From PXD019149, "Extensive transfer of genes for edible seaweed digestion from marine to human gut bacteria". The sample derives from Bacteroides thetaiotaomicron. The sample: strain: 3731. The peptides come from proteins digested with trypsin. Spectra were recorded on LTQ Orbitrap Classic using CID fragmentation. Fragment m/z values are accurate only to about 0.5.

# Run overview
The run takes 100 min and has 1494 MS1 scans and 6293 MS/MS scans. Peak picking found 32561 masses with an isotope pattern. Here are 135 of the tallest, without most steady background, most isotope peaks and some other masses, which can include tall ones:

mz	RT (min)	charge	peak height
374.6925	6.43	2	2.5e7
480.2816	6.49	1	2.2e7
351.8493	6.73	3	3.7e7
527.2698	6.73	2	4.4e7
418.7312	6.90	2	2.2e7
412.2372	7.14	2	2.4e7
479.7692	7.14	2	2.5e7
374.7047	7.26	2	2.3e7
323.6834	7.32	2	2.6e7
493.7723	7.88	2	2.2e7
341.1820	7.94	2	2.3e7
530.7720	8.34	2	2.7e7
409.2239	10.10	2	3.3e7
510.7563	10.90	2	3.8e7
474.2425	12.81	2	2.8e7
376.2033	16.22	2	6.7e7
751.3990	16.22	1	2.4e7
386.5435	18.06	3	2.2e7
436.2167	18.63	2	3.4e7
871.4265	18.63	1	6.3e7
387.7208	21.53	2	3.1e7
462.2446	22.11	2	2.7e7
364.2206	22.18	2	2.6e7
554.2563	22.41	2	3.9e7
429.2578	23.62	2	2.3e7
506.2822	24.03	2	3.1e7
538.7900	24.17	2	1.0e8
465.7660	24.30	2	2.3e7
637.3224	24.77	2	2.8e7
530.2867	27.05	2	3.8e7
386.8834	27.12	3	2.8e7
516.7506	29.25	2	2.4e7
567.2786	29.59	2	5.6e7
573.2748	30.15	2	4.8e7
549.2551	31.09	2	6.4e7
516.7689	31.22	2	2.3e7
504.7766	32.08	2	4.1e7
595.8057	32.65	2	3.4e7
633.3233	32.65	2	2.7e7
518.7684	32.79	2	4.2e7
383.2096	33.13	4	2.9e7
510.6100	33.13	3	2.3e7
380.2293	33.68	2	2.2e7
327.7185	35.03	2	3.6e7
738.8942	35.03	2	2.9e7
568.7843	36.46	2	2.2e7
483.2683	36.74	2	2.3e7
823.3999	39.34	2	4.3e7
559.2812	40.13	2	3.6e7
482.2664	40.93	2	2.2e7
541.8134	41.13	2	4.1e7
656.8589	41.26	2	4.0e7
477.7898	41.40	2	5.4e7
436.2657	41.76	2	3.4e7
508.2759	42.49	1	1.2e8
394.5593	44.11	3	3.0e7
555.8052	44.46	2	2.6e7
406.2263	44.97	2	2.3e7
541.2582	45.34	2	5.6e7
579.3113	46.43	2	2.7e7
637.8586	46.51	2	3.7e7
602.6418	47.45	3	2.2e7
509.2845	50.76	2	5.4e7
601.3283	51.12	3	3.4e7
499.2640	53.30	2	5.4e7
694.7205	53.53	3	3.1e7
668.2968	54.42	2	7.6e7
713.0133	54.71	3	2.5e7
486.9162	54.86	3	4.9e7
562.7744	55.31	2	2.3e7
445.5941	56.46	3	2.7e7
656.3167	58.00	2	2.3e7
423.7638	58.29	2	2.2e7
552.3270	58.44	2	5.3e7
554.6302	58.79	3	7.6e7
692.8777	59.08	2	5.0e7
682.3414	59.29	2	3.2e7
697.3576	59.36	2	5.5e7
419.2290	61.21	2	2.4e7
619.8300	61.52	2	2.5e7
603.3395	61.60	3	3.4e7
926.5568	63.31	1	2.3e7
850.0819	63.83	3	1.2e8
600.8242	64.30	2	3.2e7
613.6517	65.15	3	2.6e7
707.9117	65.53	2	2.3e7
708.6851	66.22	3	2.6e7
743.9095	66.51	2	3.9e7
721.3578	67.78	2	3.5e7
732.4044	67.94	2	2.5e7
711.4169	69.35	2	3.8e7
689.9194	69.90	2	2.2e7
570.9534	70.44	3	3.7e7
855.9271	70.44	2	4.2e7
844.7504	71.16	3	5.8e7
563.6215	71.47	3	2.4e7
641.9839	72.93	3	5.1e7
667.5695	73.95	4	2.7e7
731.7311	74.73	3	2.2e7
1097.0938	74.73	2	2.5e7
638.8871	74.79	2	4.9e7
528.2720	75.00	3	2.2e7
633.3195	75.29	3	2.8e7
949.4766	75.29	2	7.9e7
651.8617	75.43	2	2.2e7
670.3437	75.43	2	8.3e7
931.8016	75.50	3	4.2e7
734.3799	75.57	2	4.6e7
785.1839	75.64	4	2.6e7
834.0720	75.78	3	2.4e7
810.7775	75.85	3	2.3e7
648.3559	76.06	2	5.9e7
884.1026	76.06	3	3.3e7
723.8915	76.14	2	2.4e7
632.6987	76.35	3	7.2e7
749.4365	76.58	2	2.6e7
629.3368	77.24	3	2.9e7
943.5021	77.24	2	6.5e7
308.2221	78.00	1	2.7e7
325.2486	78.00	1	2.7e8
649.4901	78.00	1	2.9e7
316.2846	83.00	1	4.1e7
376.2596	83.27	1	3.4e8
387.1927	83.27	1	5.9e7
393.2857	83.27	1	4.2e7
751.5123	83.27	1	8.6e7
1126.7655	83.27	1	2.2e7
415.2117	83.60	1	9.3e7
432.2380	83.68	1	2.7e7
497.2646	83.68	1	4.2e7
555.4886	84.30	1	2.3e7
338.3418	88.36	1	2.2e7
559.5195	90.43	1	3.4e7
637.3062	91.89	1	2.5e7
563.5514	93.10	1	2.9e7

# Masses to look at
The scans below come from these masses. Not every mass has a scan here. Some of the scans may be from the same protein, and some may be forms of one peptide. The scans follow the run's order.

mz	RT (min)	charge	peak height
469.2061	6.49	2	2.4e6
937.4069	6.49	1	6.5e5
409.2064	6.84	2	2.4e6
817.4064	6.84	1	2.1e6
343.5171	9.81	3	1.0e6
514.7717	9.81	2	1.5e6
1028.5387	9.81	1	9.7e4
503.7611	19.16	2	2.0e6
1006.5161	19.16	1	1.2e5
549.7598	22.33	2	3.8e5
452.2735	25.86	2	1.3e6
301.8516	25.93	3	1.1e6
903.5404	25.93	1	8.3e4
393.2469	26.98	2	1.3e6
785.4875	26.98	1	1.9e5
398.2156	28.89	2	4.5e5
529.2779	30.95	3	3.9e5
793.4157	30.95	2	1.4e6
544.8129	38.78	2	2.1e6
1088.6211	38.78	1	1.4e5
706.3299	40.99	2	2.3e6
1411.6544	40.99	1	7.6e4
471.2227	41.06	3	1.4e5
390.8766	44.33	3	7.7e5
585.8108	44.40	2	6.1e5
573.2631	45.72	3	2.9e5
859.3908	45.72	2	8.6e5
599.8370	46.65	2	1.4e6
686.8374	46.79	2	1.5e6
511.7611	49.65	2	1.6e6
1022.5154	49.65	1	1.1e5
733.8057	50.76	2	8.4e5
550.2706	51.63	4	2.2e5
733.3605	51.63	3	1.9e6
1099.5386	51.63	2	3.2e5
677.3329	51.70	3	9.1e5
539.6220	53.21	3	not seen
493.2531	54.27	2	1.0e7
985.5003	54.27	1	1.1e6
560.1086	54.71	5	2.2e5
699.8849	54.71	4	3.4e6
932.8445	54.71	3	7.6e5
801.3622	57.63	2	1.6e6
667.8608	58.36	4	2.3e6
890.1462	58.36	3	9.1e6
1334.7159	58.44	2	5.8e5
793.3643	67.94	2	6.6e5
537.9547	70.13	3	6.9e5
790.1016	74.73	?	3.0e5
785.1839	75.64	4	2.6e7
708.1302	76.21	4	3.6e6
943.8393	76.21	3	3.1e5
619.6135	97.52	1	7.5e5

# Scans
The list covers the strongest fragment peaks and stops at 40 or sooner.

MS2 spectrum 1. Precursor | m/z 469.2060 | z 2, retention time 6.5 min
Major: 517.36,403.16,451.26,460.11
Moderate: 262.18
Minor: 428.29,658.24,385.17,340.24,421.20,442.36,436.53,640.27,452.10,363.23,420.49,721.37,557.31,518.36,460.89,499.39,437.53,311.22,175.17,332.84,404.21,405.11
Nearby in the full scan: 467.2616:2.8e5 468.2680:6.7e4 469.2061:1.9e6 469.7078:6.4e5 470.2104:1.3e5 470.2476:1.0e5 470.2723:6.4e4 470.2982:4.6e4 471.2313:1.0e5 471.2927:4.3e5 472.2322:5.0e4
Matched peaks:
175.17,y1 +R
262.18,y2 +S
363.23,y3 +T
517.36,y5 +PG
721.37,y7 +GM[+15.9949]
421.20,b4
403.16,b4-H2O
557.31,b6-H2O
658.24,b7-H2O
460.11,parent-H2O^2
Putative peptide: ESGM[+15.9949]PGTSR
How sure: 99%
From: Large ribosomal subunit protein bL33 (rpmG, Q8A9A0)

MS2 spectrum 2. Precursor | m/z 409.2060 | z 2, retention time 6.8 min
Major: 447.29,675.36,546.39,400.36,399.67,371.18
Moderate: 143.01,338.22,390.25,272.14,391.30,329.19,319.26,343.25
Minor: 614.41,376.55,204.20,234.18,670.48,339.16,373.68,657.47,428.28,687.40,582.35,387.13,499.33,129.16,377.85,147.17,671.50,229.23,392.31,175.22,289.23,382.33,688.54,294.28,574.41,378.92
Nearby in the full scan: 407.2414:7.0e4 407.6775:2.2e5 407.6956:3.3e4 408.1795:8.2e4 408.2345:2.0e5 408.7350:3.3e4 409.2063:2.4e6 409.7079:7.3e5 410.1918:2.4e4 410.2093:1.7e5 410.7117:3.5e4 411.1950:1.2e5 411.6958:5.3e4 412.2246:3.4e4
Matched peaks:
147.17,y1 +K
204.20,y2 +G
319.26,y3 +D
390.25,y4 +A
447.29,y5 +G
546.39,y6 +V
675.36,y7 +E
338.22,y7^2
143.01,b2 +AA
272.14,b3 +E
371.18,b4 +V
428.28,b5 +G
499.33,b6 +A
614.41,b7 +D
129.16,y1-H2O
657.47,y7-H2O
329.19,y7-H2O^2
343.25,a4
400.36,parent-H2O^2
Putative peptide: AAEVGADGK
How sure: 99%
From: Large-conductance mechanosensitive channel (mscL, Q89ZV7)

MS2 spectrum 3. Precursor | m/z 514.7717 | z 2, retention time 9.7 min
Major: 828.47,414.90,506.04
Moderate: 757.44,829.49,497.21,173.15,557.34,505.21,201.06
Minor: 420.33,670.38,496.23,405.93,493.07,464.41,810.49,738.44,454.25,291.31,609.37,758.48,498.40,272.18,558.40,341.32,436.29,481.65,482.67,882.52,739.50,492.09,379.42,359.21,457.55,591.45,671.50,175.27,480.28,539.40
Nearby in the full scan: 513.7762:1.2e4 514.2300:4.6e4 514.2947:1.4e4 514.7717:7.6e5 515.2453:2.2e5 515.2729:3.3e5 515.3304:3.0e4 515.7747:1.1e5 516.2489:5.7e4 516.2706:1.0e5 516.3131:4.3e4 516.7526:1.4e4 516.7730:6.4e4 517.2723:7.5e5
Matched peaks:
291.31,y3 +GSK
420.33,y4 +E
557.34,y5 +H
670.38,y6 +L
757.44,y7 +S
379.42,y7^2
828.47,y8 +A
414.90,y8^2
464.41,y9^2 +V
201.06,b2 +TV
272.18,b3 +A
359.21,b4 +S
609.37,b6 +LH
738.44,b7 +E
882.52,b9 +GS
539.40,y5-H2O
810.49,y8-H2O
405.93,y8-H2O^2
341.32,b4-H2O
454.25,b5-H2O
591.45,b6-H2O
173.15,a2
506.04,parent-H2O^2
558.40,y5 13C
671.50,y6 13C
758.48,y7 13C
829.49,y8 13C
Putative peptide: TVASLHEGSK
How sure: 99%
From: DUF4295 domain-containing protein (BatF92_21000, A0A0P0F0J7)

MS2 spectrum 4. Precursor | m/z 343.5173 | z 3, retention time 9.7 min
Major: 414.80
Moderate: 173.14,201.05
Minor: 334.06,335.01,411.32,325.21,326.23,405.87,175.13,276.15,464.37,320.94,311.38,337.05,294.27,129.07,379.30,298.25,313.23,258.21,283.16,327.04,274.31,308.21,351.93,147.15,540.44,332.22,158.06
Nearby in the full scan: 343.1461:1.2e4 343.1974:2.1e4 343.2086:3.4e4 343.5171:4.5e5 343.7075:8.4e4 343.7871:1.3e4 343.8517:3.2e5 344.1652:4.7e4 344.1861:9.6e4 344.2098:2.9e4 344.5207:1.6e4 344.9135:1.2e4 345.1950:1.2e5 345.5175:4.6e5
Same neutral mass as scan 3, in a different charge state and at about the same time. The peaks in common include that scan's b2, y8^2 and y9^2.
Matched peaks:
414.80,y8^2
464.37,y9^2 +V
201.05,b2 +TV
405.87,y8-H2O^2
173.14,a2
Putative peptide: TVASLHEGSK
How sure: 90%
From: DUF4295 domain-containing protein (BatF92_21000, A0A0P0F0J7)

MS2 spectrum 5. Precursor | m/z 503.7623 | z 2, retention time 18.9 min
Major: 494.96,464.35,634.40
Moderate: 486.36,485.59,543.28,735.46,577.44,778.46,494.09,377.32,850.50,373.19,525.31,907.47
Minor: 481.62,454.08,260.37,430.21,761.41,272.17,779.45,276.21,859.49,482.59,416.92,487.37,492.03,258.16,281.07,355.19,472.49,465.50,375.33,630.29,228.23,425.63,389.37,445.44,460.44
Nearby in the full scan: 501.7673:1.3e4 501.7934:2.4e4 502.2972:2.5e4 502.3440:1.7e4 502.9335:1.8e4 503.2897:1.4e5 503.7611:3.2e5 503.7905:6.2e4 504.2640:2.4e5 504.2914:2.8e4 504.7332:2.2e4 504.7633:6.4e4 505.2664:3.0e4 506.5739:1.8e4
Matched peaks:
276.21,y2 +TR
377.32,y3 +T
464.35,y4 +S
577.44,y5 +I
634.40,y6 +G
735.46,y7 +T
850.50,y8 +D
907.47,y9 +G
272.17,b3 +VGD
373.19,b4 +T
430.21,b5 +G
543.28,b6 +I
630.29,b7 +S
258.16,y2-H2O
355.19,b4-H2O
525.31,b6-H2O
494.96,parent-H2O^2
465.50,y4 13C
Putative peptide: VGDTGISTTR
How sure: 99%
From: NfeD family protein (KQP68_21010, A0ABD7U1N6)

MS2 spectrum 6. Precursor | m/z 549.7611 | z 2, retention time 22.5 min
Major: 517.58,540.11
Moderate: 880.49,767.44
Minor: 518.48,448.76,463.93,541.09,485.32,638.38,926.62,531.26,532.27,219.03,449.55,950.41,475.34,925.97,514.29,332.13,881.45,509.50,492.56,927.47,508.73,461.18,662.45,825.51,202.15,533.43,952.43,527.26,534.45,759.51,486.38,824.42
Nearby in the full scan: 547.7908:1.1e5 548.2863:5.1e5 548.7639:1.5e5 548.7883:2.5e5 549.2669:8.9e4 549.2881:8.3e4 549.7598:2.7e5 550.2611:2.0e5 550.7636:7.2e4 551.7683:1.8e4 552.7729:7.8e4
Matched peaks:
475.34,y4
638.38,y5 +Y
767.44,y6 +E
880.49,y7 +I
514.29,y8^2 +M[+15.9949]
219.03,b2 +AM[+15.9949]
332.13,b3 +I
952.43,b8
881.45,y7 13C
Putative peptide: AM[+15.9949]IEYAQEK
How sure: 99%
From: ATP synthase subunit delta (atpH, Q8A9U8)

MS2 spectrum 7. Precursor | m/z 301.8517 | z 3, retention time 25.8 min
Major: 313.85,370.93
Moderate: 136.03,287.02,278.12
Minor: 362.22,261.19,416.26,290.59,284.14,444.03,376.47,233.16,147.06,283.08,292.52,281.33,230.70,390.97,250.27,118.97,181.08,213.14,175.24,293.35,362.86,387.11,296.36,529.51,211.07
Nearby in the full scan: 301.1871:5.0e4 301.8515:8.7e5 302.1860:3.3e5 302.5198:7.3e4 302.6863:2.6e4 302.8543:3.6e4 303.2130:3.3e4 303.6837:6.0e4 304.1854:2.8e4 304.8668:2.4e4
Matched peaks:
416.26,y3 +LKR
313.85,y5^2 +PI
370.93,y6^2 +N
278.12,b2 +YN
261.19,b2-NH3
362.22,y6-NH3^2 or y6-H2O^2
136.03,imm(Y)
Putative peptide: YNPILKR
How sure: 98%
From: Large ribosomal subunit protein bL33 (rpmG, Q8A9A0)

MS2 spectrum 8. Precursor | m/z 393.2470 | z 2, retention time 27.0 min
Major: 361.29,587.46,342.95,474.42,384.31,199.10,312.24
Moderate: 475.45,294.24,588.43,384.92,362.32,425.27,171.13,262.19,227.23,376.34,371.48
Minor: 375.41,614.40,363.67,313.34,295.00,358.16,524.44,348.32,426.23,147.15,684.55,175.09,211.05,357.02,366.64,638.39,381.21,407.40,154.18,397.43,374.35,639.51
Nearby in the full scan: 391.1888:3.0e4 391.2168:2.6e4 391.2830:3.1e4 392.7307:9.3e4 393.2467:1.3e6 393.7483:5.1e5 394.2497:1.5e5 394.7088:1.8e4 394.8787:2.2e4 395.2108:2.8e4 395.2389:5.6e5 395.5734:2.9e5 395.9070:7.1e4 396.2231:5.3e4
Matched peaks:
175.09,y1 +R
262.19,y2 +S
361.29,y3 +V
474.42,y4 +I
587.46,y5 +I
684.55,y6 +P
342.95,y6^2
199.10,b2 +TP
312.24,b3 +I
425.27,b4 +I
524.44,b5 +V
294.24,b3-H2O
407.40,b4-H2O
171.13,a2
397.43,a4
384.31,parent-H2O^2
362.32,y3 13C
426.23,b4 13C
475.45,y4 13C
588.43,y5 13C
Putative peptide: TPIIVSR
How sure: 99%
From: NfeD family protein (KQP68_21010, A0ABD7U1N6)

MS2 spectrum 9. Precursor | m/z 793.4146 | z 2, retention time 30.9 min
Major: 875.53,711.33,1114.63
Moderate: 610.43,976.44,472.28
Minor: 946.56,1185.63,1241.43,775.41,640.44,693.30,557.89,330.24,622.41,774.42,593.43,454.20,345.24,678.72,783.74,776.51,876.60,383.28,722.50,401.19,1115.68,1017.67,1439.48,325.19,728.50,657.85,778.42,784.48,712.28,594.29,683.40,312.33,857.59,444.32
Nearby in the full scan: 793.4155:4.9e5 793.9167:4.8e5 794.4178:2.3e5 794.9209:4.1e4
Matched peaks:
345.24,y3 +PTK
610.43,y6 +PPA
875.53,y9 +PPA
946.56,y10 +A
1114.63,y12 +PA
557.89,y12^2
1185.63,y13 +A
401.19,b4
472.28,b5 +A
640.44,b7 +PA
711.33,b8 +A
976.44,b11 +PPA
454.20,b5-H2O
622.41,b7-H2O
693.30,b8-H2O
712.28,b8 13C
876.60,y9 13C
1115.68,y12 13C
Putative peptide: AAEEAPAAPPAPPAPTK
How sure: 99%
From: Large-conductance mechanosensitive channel (mscL, Q89ZV7)

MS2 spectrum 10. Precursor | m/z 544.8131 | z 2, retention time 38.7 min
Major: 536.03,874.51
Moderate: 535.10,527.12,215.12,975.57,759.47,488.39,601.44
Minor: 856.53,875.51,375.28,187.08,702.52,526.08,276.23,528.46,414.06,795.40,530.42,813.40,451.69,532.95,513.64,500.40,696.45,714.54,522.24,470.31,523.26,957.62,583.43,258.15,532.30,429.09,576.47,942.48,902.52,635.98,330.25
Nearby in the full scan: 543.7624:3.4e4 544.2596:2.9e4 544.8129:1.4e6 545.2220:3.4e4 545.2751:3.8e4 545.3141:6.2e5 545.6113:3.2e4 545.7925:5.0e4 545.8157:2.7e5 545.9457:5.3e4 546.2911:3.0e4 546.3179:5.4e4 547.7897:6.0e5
Matched peaks:
276.23,y2 +EK
375.28,y3 +V
488.39,y4 +L
601.44,y5 +I
702.52,y6 +T
759.47,y7 +G
874.51,y8 +D
975.57,y9 +T
215.12,b2 +IT
330.25,b3 +D
714.54,b7
813.40,b8 +V
942.48,b9 +E
258.15,y2-H2O
856.53,y8-H2O
957.62,y9-H2O
696.45,b7-H2O
536.03,parent-H2O^2
875.51,y8 13C
Putative peptide: ITDGTILVEK
How sure: 99%
From: NfeD family protein (KQP68_21010, A0ABD7U1N6)

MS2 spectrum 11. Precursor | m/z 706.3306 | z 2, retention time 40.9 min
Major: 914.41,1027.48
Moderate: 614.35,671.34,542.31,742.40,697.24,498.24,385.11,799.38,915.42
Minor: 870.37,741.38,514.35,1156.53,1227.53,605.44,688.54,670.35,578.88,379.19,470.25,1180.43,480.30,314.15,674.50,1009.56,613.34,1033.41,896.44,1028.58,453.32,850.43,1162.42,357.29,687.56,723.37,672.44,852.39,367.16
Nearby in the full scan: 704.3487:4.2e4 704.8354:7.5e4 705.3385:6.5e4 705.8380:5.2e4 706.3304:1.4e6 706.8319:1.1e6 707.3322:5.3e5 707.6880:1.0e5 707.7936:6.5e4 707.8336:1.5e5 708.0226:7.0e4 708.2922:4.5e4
Matched peaks:
379.19,y3 +M[+15.9949]GR
542.31,y4 +Y
671.34,y5 +E
742.40,y6 +A
799.38,y7 +G
914.41,y8 +N[+0.9840]
1027.48,y9 +L
514.35,y9^2
1156.53,y10 +E
578.88,y10^2
1227.53,y11 +A
614.35,y11^2
385.11,b4
498.24,b5 +L
613.34,b6 +N[+0.9840]
670.35,b7 +G
741.38,b8 +A
870.37,b9 +E
1033.41,b10 +Y
1180.43,b11 +M[+15.9949]
896.44,y8-H2O
1009.56,y9-H2O
367.16,b4-H2O
480.30,b5-H2O
723.37,b8-H2O
852.39,b9-H2O
357.29,a4
470.25,a5
697.24,parent-H2O^2
672.44,y5 13C
915.42,y8 13C
1028.58,y9 13C
Putative peptide: AIAELN[+0.9840]GAEYM[+15.9949]GR
How sure: 99%
From: RNA-binding protein (BatF92_03340, A0A0P0FAI0)

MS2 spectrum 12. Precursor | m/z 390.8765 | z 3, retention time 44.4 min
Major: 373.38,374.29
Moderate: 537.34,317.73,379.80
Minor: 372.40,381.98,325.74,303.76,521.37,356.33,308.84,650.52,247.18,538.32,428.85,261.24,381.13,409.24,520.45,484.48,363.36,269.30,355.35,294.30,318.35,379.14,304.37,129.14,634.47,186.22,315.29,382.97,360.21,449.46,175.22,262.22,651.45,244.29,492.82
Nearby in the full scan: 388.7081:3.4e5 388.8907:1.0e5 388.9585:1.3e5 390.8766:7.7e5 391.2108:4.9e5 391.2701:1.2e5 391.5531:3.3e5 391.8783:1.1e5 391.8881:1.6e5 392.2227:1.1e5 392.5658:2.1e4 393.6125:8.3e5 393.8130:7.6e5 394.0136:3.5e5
Matched peaks:
294.30,y2 +FK
409.24,y3 +D
537.34,y4 +Q
269.30,y4^2
650.52,y5 +L
325.74,y5^2
186.22,b2 +GK
521.37,b5 +STF
261.24,b5^2
634.47,b6 +L
317.73,b6^2
381.98,b7^2 +Q
356.33,b4-H2O
538.32,y4 13C
651.45,y5 13C
Putative peptide: GKSTFLQDFK
How sure: 99%
From: Large-conductance mechanosensitive channel (mscL, Q89ZV7)

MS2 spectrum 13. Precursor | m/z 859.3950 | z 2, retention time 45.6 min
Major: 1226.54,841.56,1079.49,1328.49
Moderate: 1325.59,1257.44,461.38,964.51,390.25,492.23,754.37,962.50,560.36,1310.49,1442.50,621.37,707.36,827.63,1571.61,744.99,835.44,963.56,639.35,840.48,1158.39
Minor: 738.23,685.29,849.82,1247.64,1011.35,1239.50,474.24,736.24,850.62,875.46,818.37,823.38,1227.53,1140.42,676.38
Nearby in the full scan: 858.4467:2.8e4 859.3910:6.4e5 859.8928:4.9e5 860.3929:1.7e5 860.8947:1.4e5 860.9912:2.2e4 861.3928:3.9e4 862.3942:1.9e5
Matched peaks:
390.25,y3 +NEK
461.38,y4 +A
560.36,y5 +V
707.36,y6 +M[+15.9949]
835.44,y7 +Q
964.51,y8 +E
1079.49,y9 +D
1226.54,y10 +F
1325.59,y11 +V
744.99,y12^2 +Y
492.23,b5
639.35,b6 +F
754.37,b7 +D
1011.35,b9 +EQ
1158.39,b10 +M[+15.9949]
1257.44,b11 +V
1328.49,b12 +A
1442.50,b13 +N
1571.61,b14 +E
818.37,y7-NH3
474.24,b5-H2O
621.37,b6-H2O
1140.42,b10-H2O
1239.50,b11-H2O
1310.49,b12-H2O
1227.53,y10 13C
Putative peptide: TGAYVFDEQM[+15.9949]VANEK
How sure: 90%
From: DUF4295 domain-containing protein (BatF92_21000, A0A0P0F0J7)

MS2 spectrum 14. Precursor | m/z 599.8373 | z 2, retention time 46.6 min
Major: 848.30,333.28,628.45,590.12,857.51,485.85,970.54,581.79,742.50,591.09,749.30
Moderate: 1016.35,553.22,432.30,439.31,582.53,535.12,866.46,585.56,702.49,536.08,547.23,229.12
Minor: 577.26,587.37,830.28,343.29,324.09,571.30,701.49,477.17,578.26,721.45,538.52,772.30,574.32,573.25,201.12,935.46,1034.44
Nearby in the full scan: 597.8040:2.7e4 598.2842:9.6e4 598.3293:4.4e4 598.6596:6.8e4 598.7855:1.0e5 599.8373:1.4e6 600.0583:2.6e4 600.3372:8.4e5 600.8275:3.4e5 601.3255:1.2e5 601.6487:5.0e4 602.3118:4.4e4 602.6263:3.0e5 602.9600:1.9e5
Matched peaks:
333.28,y3 +SVK
432.30,y4 +V
628.45,y6 +PV
742.50,y7 +N
857.51,y8 +D
970.54,y9 +L
485.85,y9^2
229.12,b2 +EV
571.30,b5 +LDN
866.46,b8 +PVV
324.09,b3-H2O
439.31,b4-H2O
553.22,b5-H2O
935.46,b9-H2O
1034.44,b10-H2O
201.12,a2
Putative peptide: EVLDNPVVSVK
How sure: 99%
From: ATP synthase subunit delta (atpH, Q8A9U8)

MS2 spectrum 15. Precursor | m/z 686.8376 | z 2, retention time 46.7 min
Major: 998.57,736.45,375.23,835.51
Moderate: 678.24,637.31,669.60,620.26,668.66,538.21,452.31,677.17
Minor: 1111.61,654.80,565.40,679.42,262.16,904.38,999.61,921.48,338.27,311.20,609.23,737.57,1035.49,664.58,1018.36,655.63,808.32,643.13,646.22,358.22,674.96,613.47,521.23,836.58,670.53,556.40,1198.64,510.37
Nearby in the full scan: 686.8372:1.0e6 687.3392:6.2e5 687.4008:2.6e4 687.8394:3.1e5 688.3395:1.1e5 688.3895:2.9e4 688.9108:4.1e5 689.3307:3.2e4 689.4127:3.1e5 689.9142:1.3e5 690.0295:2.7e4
Matched peaks:
338.27,y2 +YR
452.31,y3 +N
565.40,y4 +L
736.45,y6 +GN
835.51,y7 +V
998.57,y8 +Y
1111.61,y9 +I
556.40,y9^2
613.47,y10^2 +N
262.16,b2 +M[+15.9949]N
375.23,b3 +I
538.21,b4 +Y
637.31,b5 +V
808.32,b7 +GN
921.48,b8 +L
1035.49,b9 +N
1198.64,b10 +Y
358.22,b3-NH3
521.23,b4-NH3
620.26,b5-NH3
510.37,a4
678.24,parent-H2O^2
737.57,y6 13C
836.58,y7 13C
999.61,y8 13C
Putative peptide: M[+15.9949]NIYVGNLNYR
How sure: 99%
From: RNA-binding protein (BatF92_03340, A0A0P0FAI0)

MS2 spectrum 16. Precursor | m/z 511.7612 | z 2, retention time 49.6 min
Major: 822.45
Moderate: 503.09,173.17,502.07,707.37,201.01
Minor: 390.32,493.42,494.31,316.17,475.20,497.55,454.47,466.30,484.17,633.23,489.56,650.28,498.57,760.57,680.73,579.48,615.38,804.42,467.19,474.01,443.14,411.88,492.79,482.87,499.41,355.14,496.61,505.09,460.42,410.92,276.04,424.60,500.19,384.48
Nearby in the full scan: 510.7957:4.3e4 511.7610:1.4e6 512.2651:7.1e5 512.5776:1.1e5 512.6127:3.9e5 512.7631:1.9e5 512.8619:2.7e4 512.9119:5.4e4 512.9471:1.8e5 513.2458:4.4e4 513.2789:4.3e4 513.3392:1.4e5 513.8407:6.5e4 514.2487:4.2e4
Matched peaks:
390.32,y3 +NEK
650.28,y5 +FL
707.37,y6 +G
822.45,y7 +D
201.01,b2 +SI
316.17,b3 +D
804.42,y7-H2O
502.07,b5-H2O
615.38,b6-H2O
173.17,a2
Putative peptide: SIDGFLNEK
How sure: 99%
From: NfeD family protein (KQP68_21010, A0ABD7U1N6)

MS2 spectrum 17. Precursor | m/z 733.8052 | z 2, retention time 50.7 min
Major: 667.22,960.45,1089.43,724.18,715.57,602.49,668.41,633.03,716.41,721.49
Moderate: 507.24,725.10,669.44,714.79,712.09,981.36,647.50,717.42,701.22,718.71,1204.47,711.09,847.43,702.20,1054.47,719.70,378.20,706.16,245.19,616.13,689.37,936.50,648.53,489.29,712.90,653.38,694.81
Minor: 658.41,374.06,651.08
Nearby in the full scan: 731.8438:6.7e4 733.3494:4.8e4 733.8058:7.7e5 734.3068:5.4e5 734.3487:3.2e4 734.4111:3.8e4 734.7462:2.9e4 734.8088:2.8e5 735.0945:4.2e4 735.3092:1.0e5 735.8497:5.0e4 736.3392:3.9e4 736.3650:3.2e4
Matched peaks:
378.20,y3 +DED
507.24,y4 +E
981.36,y8
847.43,b7
960.45,b8 +I
1089.43,b9 +E
1204.47,b10 +D
616.13,b5-NH3
Putative peptide: QM[+15.9949]PIM[+15.9949]VDIEDED
How sure: 90%
From: Transcriptional regulator (asnC_1, A0A0N7I9N3)

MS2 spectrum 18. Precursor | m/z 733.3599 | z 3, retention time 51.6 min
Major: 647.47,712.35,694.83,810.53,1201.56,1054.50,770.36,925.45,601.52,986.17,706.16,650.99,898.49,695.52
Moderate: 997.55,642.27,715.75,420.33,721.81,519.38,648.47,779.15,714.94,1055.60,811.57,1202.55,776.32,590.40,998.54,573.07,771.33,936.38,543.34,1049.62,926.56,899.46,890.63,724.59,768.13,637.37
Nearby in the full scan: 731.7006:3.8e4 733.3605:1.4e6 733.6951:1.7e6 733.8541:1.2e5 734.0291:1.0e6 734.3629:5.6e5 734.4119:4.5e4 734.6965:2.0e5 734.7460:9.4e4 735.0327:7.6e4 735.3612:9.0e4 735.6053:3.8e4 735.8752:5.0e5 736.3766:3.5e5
Matched peaks:
420.33,y4
519.38,y5 +V
590.40,y6 +A
647.47,y7 +G
810.53,y8 +Y
925.45,y9 +D
1054.50,y10 +E
1201.56,y11 +M[+15.9949]
601.52,y11^2
650.99,y12^2 +V
714.94,y13^2 +Q
779.15,y14^2 +Q
986.17,y18^2
770.36,b7
898.49,b8 +Q
997.55,b9 +V
573.07,b10^2 +M[+15.9949]
637.37,b11^2 +E
694.83,b12^2 +D
776.32,b13^2 +Y
648.47,y7 13C
771.33,b7 13C
811.57,y8 13C
899.46,b8 13C
926.56,y9 13C
998.54,b9 13C
1055.60,y10 13C
1202.55,y11 13C
Putative peptide: VKEGDLQQVM[+15.9949]EDYGAVSSVK
How sure: 99%
From: RNA-binding protein (BatF92_03340, A0A0P0FAI0)

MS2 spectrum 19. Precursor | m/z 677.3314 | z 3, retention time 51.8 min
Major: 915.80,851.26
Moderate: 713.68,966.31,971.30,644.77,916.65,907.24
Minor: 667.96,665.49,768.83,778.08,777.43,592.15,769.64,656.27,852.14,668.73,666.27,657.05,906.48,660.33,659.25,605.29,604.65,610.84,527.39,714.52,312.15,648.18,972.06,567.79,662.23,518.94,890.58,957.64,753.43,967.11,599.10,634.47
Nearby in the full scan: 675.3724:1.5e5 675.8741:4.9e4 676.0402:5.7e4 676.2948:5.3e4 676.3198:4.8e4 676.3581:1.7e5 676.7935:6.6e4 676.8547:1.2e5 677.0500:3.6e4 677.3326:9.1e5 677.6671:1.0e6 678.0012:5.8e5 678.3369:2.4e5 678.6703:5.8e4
Matched peaks:
527.39,y9^2
656.27,y11^2 +EE
777.43,y13^2 +QN
851.26,y14^2 +F
915.80,y15^2 +E
966.31,y16^2 +T
644.77,y16^3
605.29,b5
312.15,b3-H2O
713.68,y12^2 or b12^2
768.83,y13-NH3^2 or y13-H2O^2
Putative peptide: VTEFQNEELQHAIENTK
How sure: 99%
From: Ferric uptake regulation protein (BatF92_31950, A0A139KBZ2)

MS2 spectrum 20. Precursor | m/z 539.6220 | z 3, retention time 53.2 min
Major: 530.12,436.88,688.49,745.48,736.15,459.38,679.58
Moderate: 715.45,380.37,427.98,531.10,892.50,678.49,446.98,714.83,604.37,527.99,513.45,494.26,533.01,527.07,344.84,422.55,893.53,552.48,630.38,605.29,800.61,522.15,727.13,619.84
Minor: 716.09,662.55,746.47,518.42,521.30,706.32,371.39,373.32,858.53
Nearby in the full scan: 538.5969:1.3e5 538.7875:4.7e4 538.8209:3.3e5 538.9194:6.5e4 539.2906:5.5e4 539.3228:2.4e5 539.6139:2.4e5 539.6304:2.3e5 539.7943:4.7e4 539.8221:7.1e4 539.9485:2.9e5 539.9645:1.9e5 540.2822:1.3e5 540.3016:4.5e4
Matched peaks:
373.32,y3 +ILK
630.38,y5 +EQ
745.48,y6 +D
858.53,y7 +L
688.49,b6
344.84,b6^2
380.37,b7^2 +A
436.88,b8^2 +L
494.26,b9^2 +D
679.58,b12^2 +EQI
736.15,b13^2 +L
746.47,y6 13C
Putative peptide: GHHQLDALDEQILK
How sure: 80%
From: Transcriptional regulator (asnC_1, A0A0N7I9N3), if the peptide is right

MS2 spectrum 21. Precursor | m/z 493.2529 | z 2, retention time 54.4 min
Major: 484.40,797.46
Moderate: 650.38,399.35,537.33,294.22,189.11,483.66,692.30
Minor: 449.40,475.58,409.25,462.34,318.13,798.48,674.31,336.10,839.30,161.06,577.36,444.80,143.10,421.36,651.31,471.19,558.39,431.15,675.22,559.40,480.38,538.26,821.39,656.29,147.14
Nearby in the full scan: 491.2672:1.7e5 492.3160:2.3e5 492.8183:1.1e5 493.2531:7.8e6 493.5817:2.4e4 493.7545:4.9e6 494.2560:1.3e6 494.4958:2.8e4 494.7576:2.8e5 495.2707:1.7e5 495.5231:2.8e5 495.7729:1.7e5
Relative to scan 12, this peptide measures about 185.12 Da lighter. The peaks in common include scan 12's y2, y3, y4 and y5. Moved by the same mass: that scan's b5 to 336.10 (b3 here), b6 to 449.40 (b4 here).
Matched peaks:
147.14,y1 +K
294.22,y2 +F
409.25,y3 +D
537.33,y4 +Q
650.38,y5 +L
797.46,y6 +F
399.35,y6^2
189.11,b2 +ST
336.10,b3 +F
449.40,b4 +L
577.36,b5 +Q
692.30,b6 +D
839.30,b7 +F
318.13,b3-H2O
674.31,b6-H2O
821.39,b7-H2O
161.06,a2
484.40,parent-H2O^2
538.26,y4 13C
651.31,y5 13C
675.22,b6-H2O 13C
798.48,y6 13C
Putative peptide: STFLQDFK
How sure: 99%
From: Large-conductance mechanosensitive channel (mscL, Q89ZV7)

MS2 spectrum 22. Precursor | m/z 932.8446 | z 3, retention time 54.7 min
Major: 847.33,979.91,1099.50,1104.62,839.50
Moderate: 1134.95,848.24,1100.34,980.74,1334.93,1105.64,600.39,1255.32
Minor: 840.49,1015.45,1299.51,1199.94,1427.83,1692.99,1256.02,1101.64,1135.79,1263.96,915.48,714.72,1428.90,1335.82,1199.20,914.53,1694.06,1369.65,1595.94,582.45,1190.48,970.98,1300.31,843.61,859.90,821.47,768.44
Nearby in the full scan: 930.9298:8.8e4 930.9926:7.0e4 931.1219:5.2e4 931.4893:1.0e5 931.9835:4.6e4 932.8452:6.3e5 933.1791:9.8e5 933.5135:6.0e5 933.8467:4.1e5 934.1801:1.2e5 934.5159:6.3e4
Matched peaks:
843.61,y7
1101.64,y9 +EE
1427.83,y12 +PTK
1595.94,y14 +PA
1692.99,y15 +P
847.33,y15^2
979.91,y18^2 +PPA
1015.45,y19^2 +A
1099.50,y21^2 +PA
1134.95,y22^2 +A
1199.20,y23^2 +E
1263.96,y24^2 +E
1299.51,y25^2 +A
1334.93,y26^2 +A
600.39,b6
768.44,b8 +PA
839.50,b9 +A
1104.62,b12 +PPA
1369.65,b15 +PPA
1255.32,b25^2
821.47,b9-H2O
840.49,b9 13C
1105.64,b12 13C
1428.90,y12 13C
1694.06,y15 13C
Putative peptide: KAAEEAPAAPPAPPAPTKEEVLLTEIR
How sure: 99%
From: Large-conductance mechanosensitive channel (mscL, Q89ZV7)

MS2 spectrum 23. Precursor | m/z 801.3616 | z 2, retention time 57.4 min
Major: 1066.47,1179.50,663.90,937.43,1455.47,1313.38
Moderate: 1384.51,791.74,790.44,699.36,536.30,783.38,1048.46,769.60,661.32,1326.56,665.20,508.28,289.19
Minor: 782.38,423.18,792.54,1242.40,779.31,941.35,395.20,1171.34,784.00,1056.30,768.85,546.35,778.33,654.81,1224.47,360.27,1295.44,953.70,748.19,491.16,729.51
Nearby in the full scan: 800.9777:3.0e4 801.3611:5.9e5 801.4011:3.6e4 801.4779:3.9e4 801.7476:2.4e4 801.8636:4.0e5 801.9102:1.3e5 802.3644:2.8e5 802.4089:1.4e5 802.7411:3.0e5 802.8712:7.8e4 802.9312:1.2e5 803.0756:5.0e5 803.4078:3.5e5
Matched peaks:
289.19,y3 +AAK
360.27,y4 +A
546.35,y6 +DA
661.32,y7 +D
790.44,y8 +E
937.43,y9 +M[+15.9949]
1066.47,y10 +E
1179.50,y11 +I
1326.56,y12 +F
663.90,y12^2
699.36,y13^2 +A
423.18,b4
536.30,b5 +I
665.20,b6 +E
941.35,b8 +M[+15.9949]E
1056.30,b9 +D
1171.34,b10 +D
1242.40,b11 +A
1313.38,b12 +A
1384.51,b13 +A
1455.47,b14 +A
1048.46,y10-H2O
654.81,y12-H2O^2
1224.47,b11-H2O
1295.44,b12-H2O
395.20,a4
508.28,a5
Putative peptide: GFAFIEM[+15.9949]EDDAAAAK
How sure: 99%
From: RNA-binding protein (BatF92_03340, A0A0P0FAI0)

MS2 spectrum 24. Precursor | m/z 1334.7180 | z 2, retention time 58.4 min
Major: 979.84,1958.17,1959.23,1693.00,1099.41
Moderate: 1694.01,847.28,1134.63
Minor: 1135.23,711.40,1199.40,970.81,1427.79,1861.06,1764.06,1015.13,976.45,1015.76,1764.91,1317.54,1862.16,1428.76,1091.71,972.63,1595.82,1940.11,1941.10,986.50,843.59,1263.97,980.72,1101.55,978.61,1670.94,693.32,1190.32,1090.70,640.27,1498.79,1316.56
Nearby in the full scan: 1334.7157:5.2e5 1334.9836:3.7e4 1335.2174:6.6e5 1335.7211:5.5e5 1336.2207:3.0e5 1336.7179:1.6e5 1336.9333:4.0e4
Compared with scan 22, this peptide measures about 128.09 Da lighter. Recurring here: that scan's y15, y15^2, y18^2, y19^2, y21^2, y22^2, y23^2 and y24^2. Shifted by that mass: that scan's b8 to 640.27 (b7 here), b9 to 711.40 (b8 here), b12 to 976.45 (b11 here).
Matched peaks:
843.59,y7
972.63,y8 +E
1427.79,y12
1595.82,y14 +PA
1693.00,y15 +P
847.28,y15^2
1764.06,y16 +A
1861.06,y17 +P
1958.17,y18 +P
979.84,y18^2
1015.13,y19^2 +A
1099.41,y21^2 +PA
1134.63,y22^2 +A
1199.40,y23^2 +E
1263.97,y24^2 +E
640.27,b7
711.40,b8 +A
976.45,b11 +PPA
1940.11,y18-H2O
970.81,y18-H2O^2
693.32,b8-H2O
1428.76,y12 13C
1694.01,y15 13C
1764.91,y16 13C
1862.16,y17 13C
1959.23,y18 13C
Putative peptide: AAEEAPAAPPAPPAPTKEEVLLTEIR
How sure: 99%
From: Large-conductance mechanosensitive channel (mscL, Q89ZV7)

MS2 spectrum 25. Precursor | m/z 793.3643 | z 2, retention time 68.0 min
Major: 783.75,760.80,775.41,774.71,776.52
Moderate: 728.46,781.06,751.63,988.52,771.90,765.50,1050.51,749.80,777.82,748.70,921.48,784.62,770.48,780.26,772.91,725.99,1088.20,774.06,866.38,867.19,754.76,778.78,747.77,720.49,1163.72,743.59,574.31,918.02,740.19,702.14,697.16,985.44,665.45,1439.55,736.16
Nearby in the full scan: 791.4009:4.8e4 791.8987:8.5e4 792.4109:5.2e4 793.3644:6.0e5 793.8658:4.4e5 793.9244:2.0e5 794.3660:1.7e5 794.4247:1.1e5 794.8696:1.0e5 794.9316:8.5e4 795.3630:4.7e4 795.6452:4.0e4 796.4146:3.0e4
Relative to scan 23, this peptide measures about 15.99 Da lighter. Shared peaks include that scan's b6. Moved by the same mass: that scan's b14 to 1439.55, y9 to 921.48, y10 to 1050.51, y11 to 1163.72.
Matched peaks:
921.48,y9
1050.51,y10 +E
1163.72,y11 +I
665.45,b6
1439.55,b14
Putative peptide: GFAFIEMEDDAAAAK
How sure: 90%
From: RNA-binding protein (BatF92_03340, A0A0P0FAI0)

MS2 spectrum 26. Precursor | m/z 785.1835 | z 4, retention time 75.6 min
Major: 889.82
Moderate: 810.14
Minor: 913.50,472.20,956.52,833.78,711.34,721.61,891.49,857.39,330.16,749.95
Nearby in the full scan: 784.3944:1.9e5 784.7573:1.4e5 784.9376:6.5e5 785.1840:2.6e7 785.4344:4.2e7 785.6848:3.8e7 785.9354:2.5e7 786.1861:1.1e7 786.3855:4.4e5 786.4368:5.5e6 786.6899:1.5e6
Matched peaks:
810.14,y22^3
833.78,y23^3 +A
889.82,y25^3 +PA
956.52,y27^3 +EA
472.20,b5
711.34,b8 +PAA
Putative peptide: AAEEAPAAPPAPPAPTKEEVLLTEIRDLLK
How sure: 90%
From: Large-conductance mechanosensitive channel (mscL, Q89ZV7)

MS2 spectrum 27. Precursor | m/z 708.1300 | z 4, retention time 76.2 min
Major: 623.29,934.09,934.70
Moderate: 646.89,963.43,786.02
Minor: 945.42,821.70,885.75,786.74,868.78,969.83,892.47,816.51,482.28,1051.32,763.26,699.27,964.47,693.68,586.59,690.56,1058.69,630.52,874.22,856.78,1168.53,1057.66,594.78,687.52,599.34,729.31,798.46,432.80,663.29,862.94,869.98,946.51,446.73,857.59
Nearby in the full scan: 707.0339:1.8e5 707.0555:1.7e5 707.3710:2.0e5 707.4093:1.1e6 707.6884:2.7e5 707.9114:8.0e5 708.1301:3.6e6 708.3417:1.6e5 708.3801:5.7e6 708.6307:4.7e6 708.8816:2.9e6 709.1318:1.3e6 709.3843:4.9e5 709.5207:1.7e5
Matched peaks:
786.02,y14^2
821.70,y15^2 +A
885.75,y17^2 +GA
934.09,y18^2 +P
623.29,y18^3
646.89,y19^3 +A
1051.32,y20^2 +Y
786.74,y22^3 +AW
729.31,b7
892.47,b8 +Y
963.43,b9 +A
630.52,b13^2
945.42,b9-H2O
946.51,b9-H2O 13C
964.47,b9 13C
Putative peptide: LLGTSAWYAPGAAGAFVVESILHDQKK
How sure: 90%
From: Malate dehydrogenase (mdh, Q8A0W0)

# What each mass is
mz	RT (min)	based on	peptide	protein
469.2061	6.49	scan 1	ESGM[+15.9949]PGTSR	rpmG
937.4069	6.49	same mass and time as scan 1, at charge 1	ESGM[+15.9949]PGTSR	rpmG
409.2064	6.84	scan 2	AAEVGADGK	mscL
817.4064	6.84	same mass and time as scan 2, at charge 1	AAEVGADGK	mscL
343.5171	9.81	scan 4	TVASLHEGSK	DUF4295 domain-containing protein (A0A0P0F0J7)
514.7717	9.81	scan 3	TVASLHEGSK	DUF4295 domain-containing protein (A0A0P0F0J7)
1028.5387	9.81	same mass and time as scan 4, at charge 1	TVASLHEGSK	DUF4295 domain-containing protein (A0A0P0F0J7)
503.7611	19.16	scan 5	VGDTGISTTR	NfeD family protein (A0ABD7U1N6)
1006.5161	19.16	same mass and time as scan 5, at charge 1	VGDTGISTTR	NfeD family protein (A0ABD7U1N6)
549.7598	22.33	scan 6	AM[+15.9949]IEYAQEK	atpH
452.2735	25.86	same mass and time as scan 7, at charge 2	YNPILKR	rpmG
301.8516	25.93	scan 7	YNPILKR	rpmG
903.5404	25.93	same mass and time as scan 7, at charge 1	YNPILKR	rpmG
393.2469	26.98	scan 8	TPIIVSR	NfeD family protein (A0ABD7U1N6)
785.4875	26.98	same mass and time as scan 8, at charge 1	TPIIVSR	NfeD family protein (A0ABD7U1N6)
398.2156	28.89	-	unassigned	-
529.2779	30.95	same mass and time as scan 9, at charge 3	AAEEAPAAPPAPPAPTK	mscL
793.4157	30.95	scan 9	AAEEAPAAPPAPPAPTK	mscL
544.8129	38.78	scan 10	ITDGTILVEK	NfeD family protein (A0ABD7U1N6)
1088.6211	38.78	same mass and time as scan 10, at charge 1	ITDGTILVEK	NfeD family protein (A0ABD7U1N6)
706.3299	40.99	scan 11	AIAELN[+0.9840]GAEYM[+15.9949]GR	RNA-binding protein (A0A0P0FAI0)
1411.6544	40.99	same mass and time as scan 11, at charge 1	AIAELN[+0.9840]GAEYM[+15.9949]GR	RNA-binding protein (A0A0P0FAI0)
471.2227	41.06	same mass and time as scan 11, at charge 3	AIAELN[+0.9840]GAEYM[+15.9949]GR	RNA-binding protein (A0A0P0FAI0)
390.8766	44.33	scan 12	GKSTFLQDFK	mscL
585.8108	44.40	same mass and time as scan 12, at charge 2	GKSTFLQDFK	mscL
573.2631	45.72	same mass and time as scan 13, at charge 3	TGAYVFDEQM[+15.9949]VANEK	DUF4295 domain-containing protein (A0A0P0F0J7)
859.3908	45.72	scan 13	TGAYVFDEQM[+15.9949]VANEK	DUF4295 domain-containing protein (A0A0P0F0J7)
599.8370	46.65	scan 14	EVLDNPVVSVK	atpH
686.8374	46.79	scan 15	M[+15.9949]NIYVGNLNYR	RNA-binding protein (A0A0P0FAI0)
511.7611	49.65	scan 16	SIDGFLNEK	NfeD family protein (A0ABD7U1N6)
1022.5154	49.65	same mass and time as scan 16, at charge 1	SIDGFLNEK	NfeD family protein (A0ABD7U1N6)
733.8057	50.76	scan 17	QM[+15.9949]PIM[+15.9949]VDIEDED	Transcriptional regulator (A0A0N7I9N3)
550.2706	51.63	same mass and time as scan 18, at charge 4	VKEGDLQQVM[+15.9949]EDYGAVSSVK	RNA-binding protein (A0A0P0FAI0)
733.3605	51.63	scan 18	VKEGDLQQVM[+15.9949]EDYGAVSSVK	RNA-binding protein (A0A0P0FAI0)
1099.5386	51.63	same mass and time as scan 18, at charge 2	VKEGDLQQVM[+15.9949]EDYGAVSSVK	RNA-binding protein (A0A0P0FAI0)
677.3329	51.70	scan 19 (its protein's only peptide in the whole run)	VTEFQNEELQHAIENTK	Ferric uptake regulation protein (A0A139KBZ2) (rests on one peptide)
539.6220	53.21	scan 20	GHHQLDALDEQILK (uncertain)	Transcriptional regulator (A0A0N7I9N3), if the peptide is right
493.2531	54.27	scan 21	STFLQDFK	mscL
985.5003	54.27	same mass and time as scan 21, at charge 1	STFLQDFK	mscL
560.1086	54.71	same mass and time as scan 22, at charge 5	KAAEEAPAAPPAPPAPTKEEVLLTEIR	mscL
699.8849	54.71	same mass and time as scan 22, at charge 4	KAAEEAPAAPPAPPAPTKEEVLLTEIR	mscL
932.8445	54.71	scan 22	KAAEEAPAAPPAPPAPTKEEVLLTEIR	mscL
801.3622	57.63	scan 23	GFAFIEM[+15.9949]EDDAAAAK	RNA-binding protein (A0A0P0FAI0)
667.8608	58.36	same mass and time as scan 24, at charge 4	AAEEAPAAPPAPPAPTKEEVLLTEIR	mscL
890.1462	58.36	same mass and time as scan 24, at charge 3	AAEEAPAAPPAPPAPTKEEVLLTEIR	mscL
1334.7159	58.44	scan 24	AAEEAPAAPPAPPAPTKEEVLLTEIR	mscL
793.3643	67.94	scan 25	GFAFIEMEDDAAAAK	RNA-binding protein (A0A0P0FAI0)
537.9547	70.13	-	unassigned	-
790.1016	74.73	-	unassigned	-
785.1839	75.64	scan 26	AAEEAPAAPPAPPAPTKEEVLLTEIRDLLK	mscL
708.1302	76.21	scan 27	LLGTSAWYAPGAAGAFVVESILHDQKK	mdh
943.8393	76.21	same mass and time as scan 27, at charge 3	LLGTSAWYAPGAAGAFVVESILHDQKK	mdh
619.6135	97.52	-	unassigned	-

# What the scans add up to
- Scans 1 and 7: 2 peptides of Large ribosomal subunit protein bL33 (rpmG, Q8A9A0). These scans cover residues 21-29 and 48-54 of its 62 residues.
- Scans 2, 9, 12, 21, 22, 24 and 26: 7 peptides of Large-conductance mechanosensitive channel (mscL, Q89ZV7). These scans cover residues 2-11, 66-74 and 115-145 of its 148 residues.
- Scans 3, 4 and 13: 2 peptides of DUF4295 domain-containing protein (BatF92_21000, A0A0P0F0J7). These scans cover residues 5-14 and 31-45 of its 52 residues.
- Scans 5, 8, 10 and 16: 4 peptides of NfeD family protein (KQP68_21010, A0ABD7U1N6). These scans cover residues 101-110 and 128-153 of its 156 residues.
- Scans 6 and 14: 2 peptides of ATP synthase subunit delta (atpH, Q8A9U8). These scans cover residues 13-21 and 46-56 of its 186 residues.
- Scans 11, 15, 18, 23 and 25: 4 peptides of RNA-binding protein (BatF92_03340, A0A0P0FAI0). These scans cover residues 1-31 and 43-70 of its 81 residues.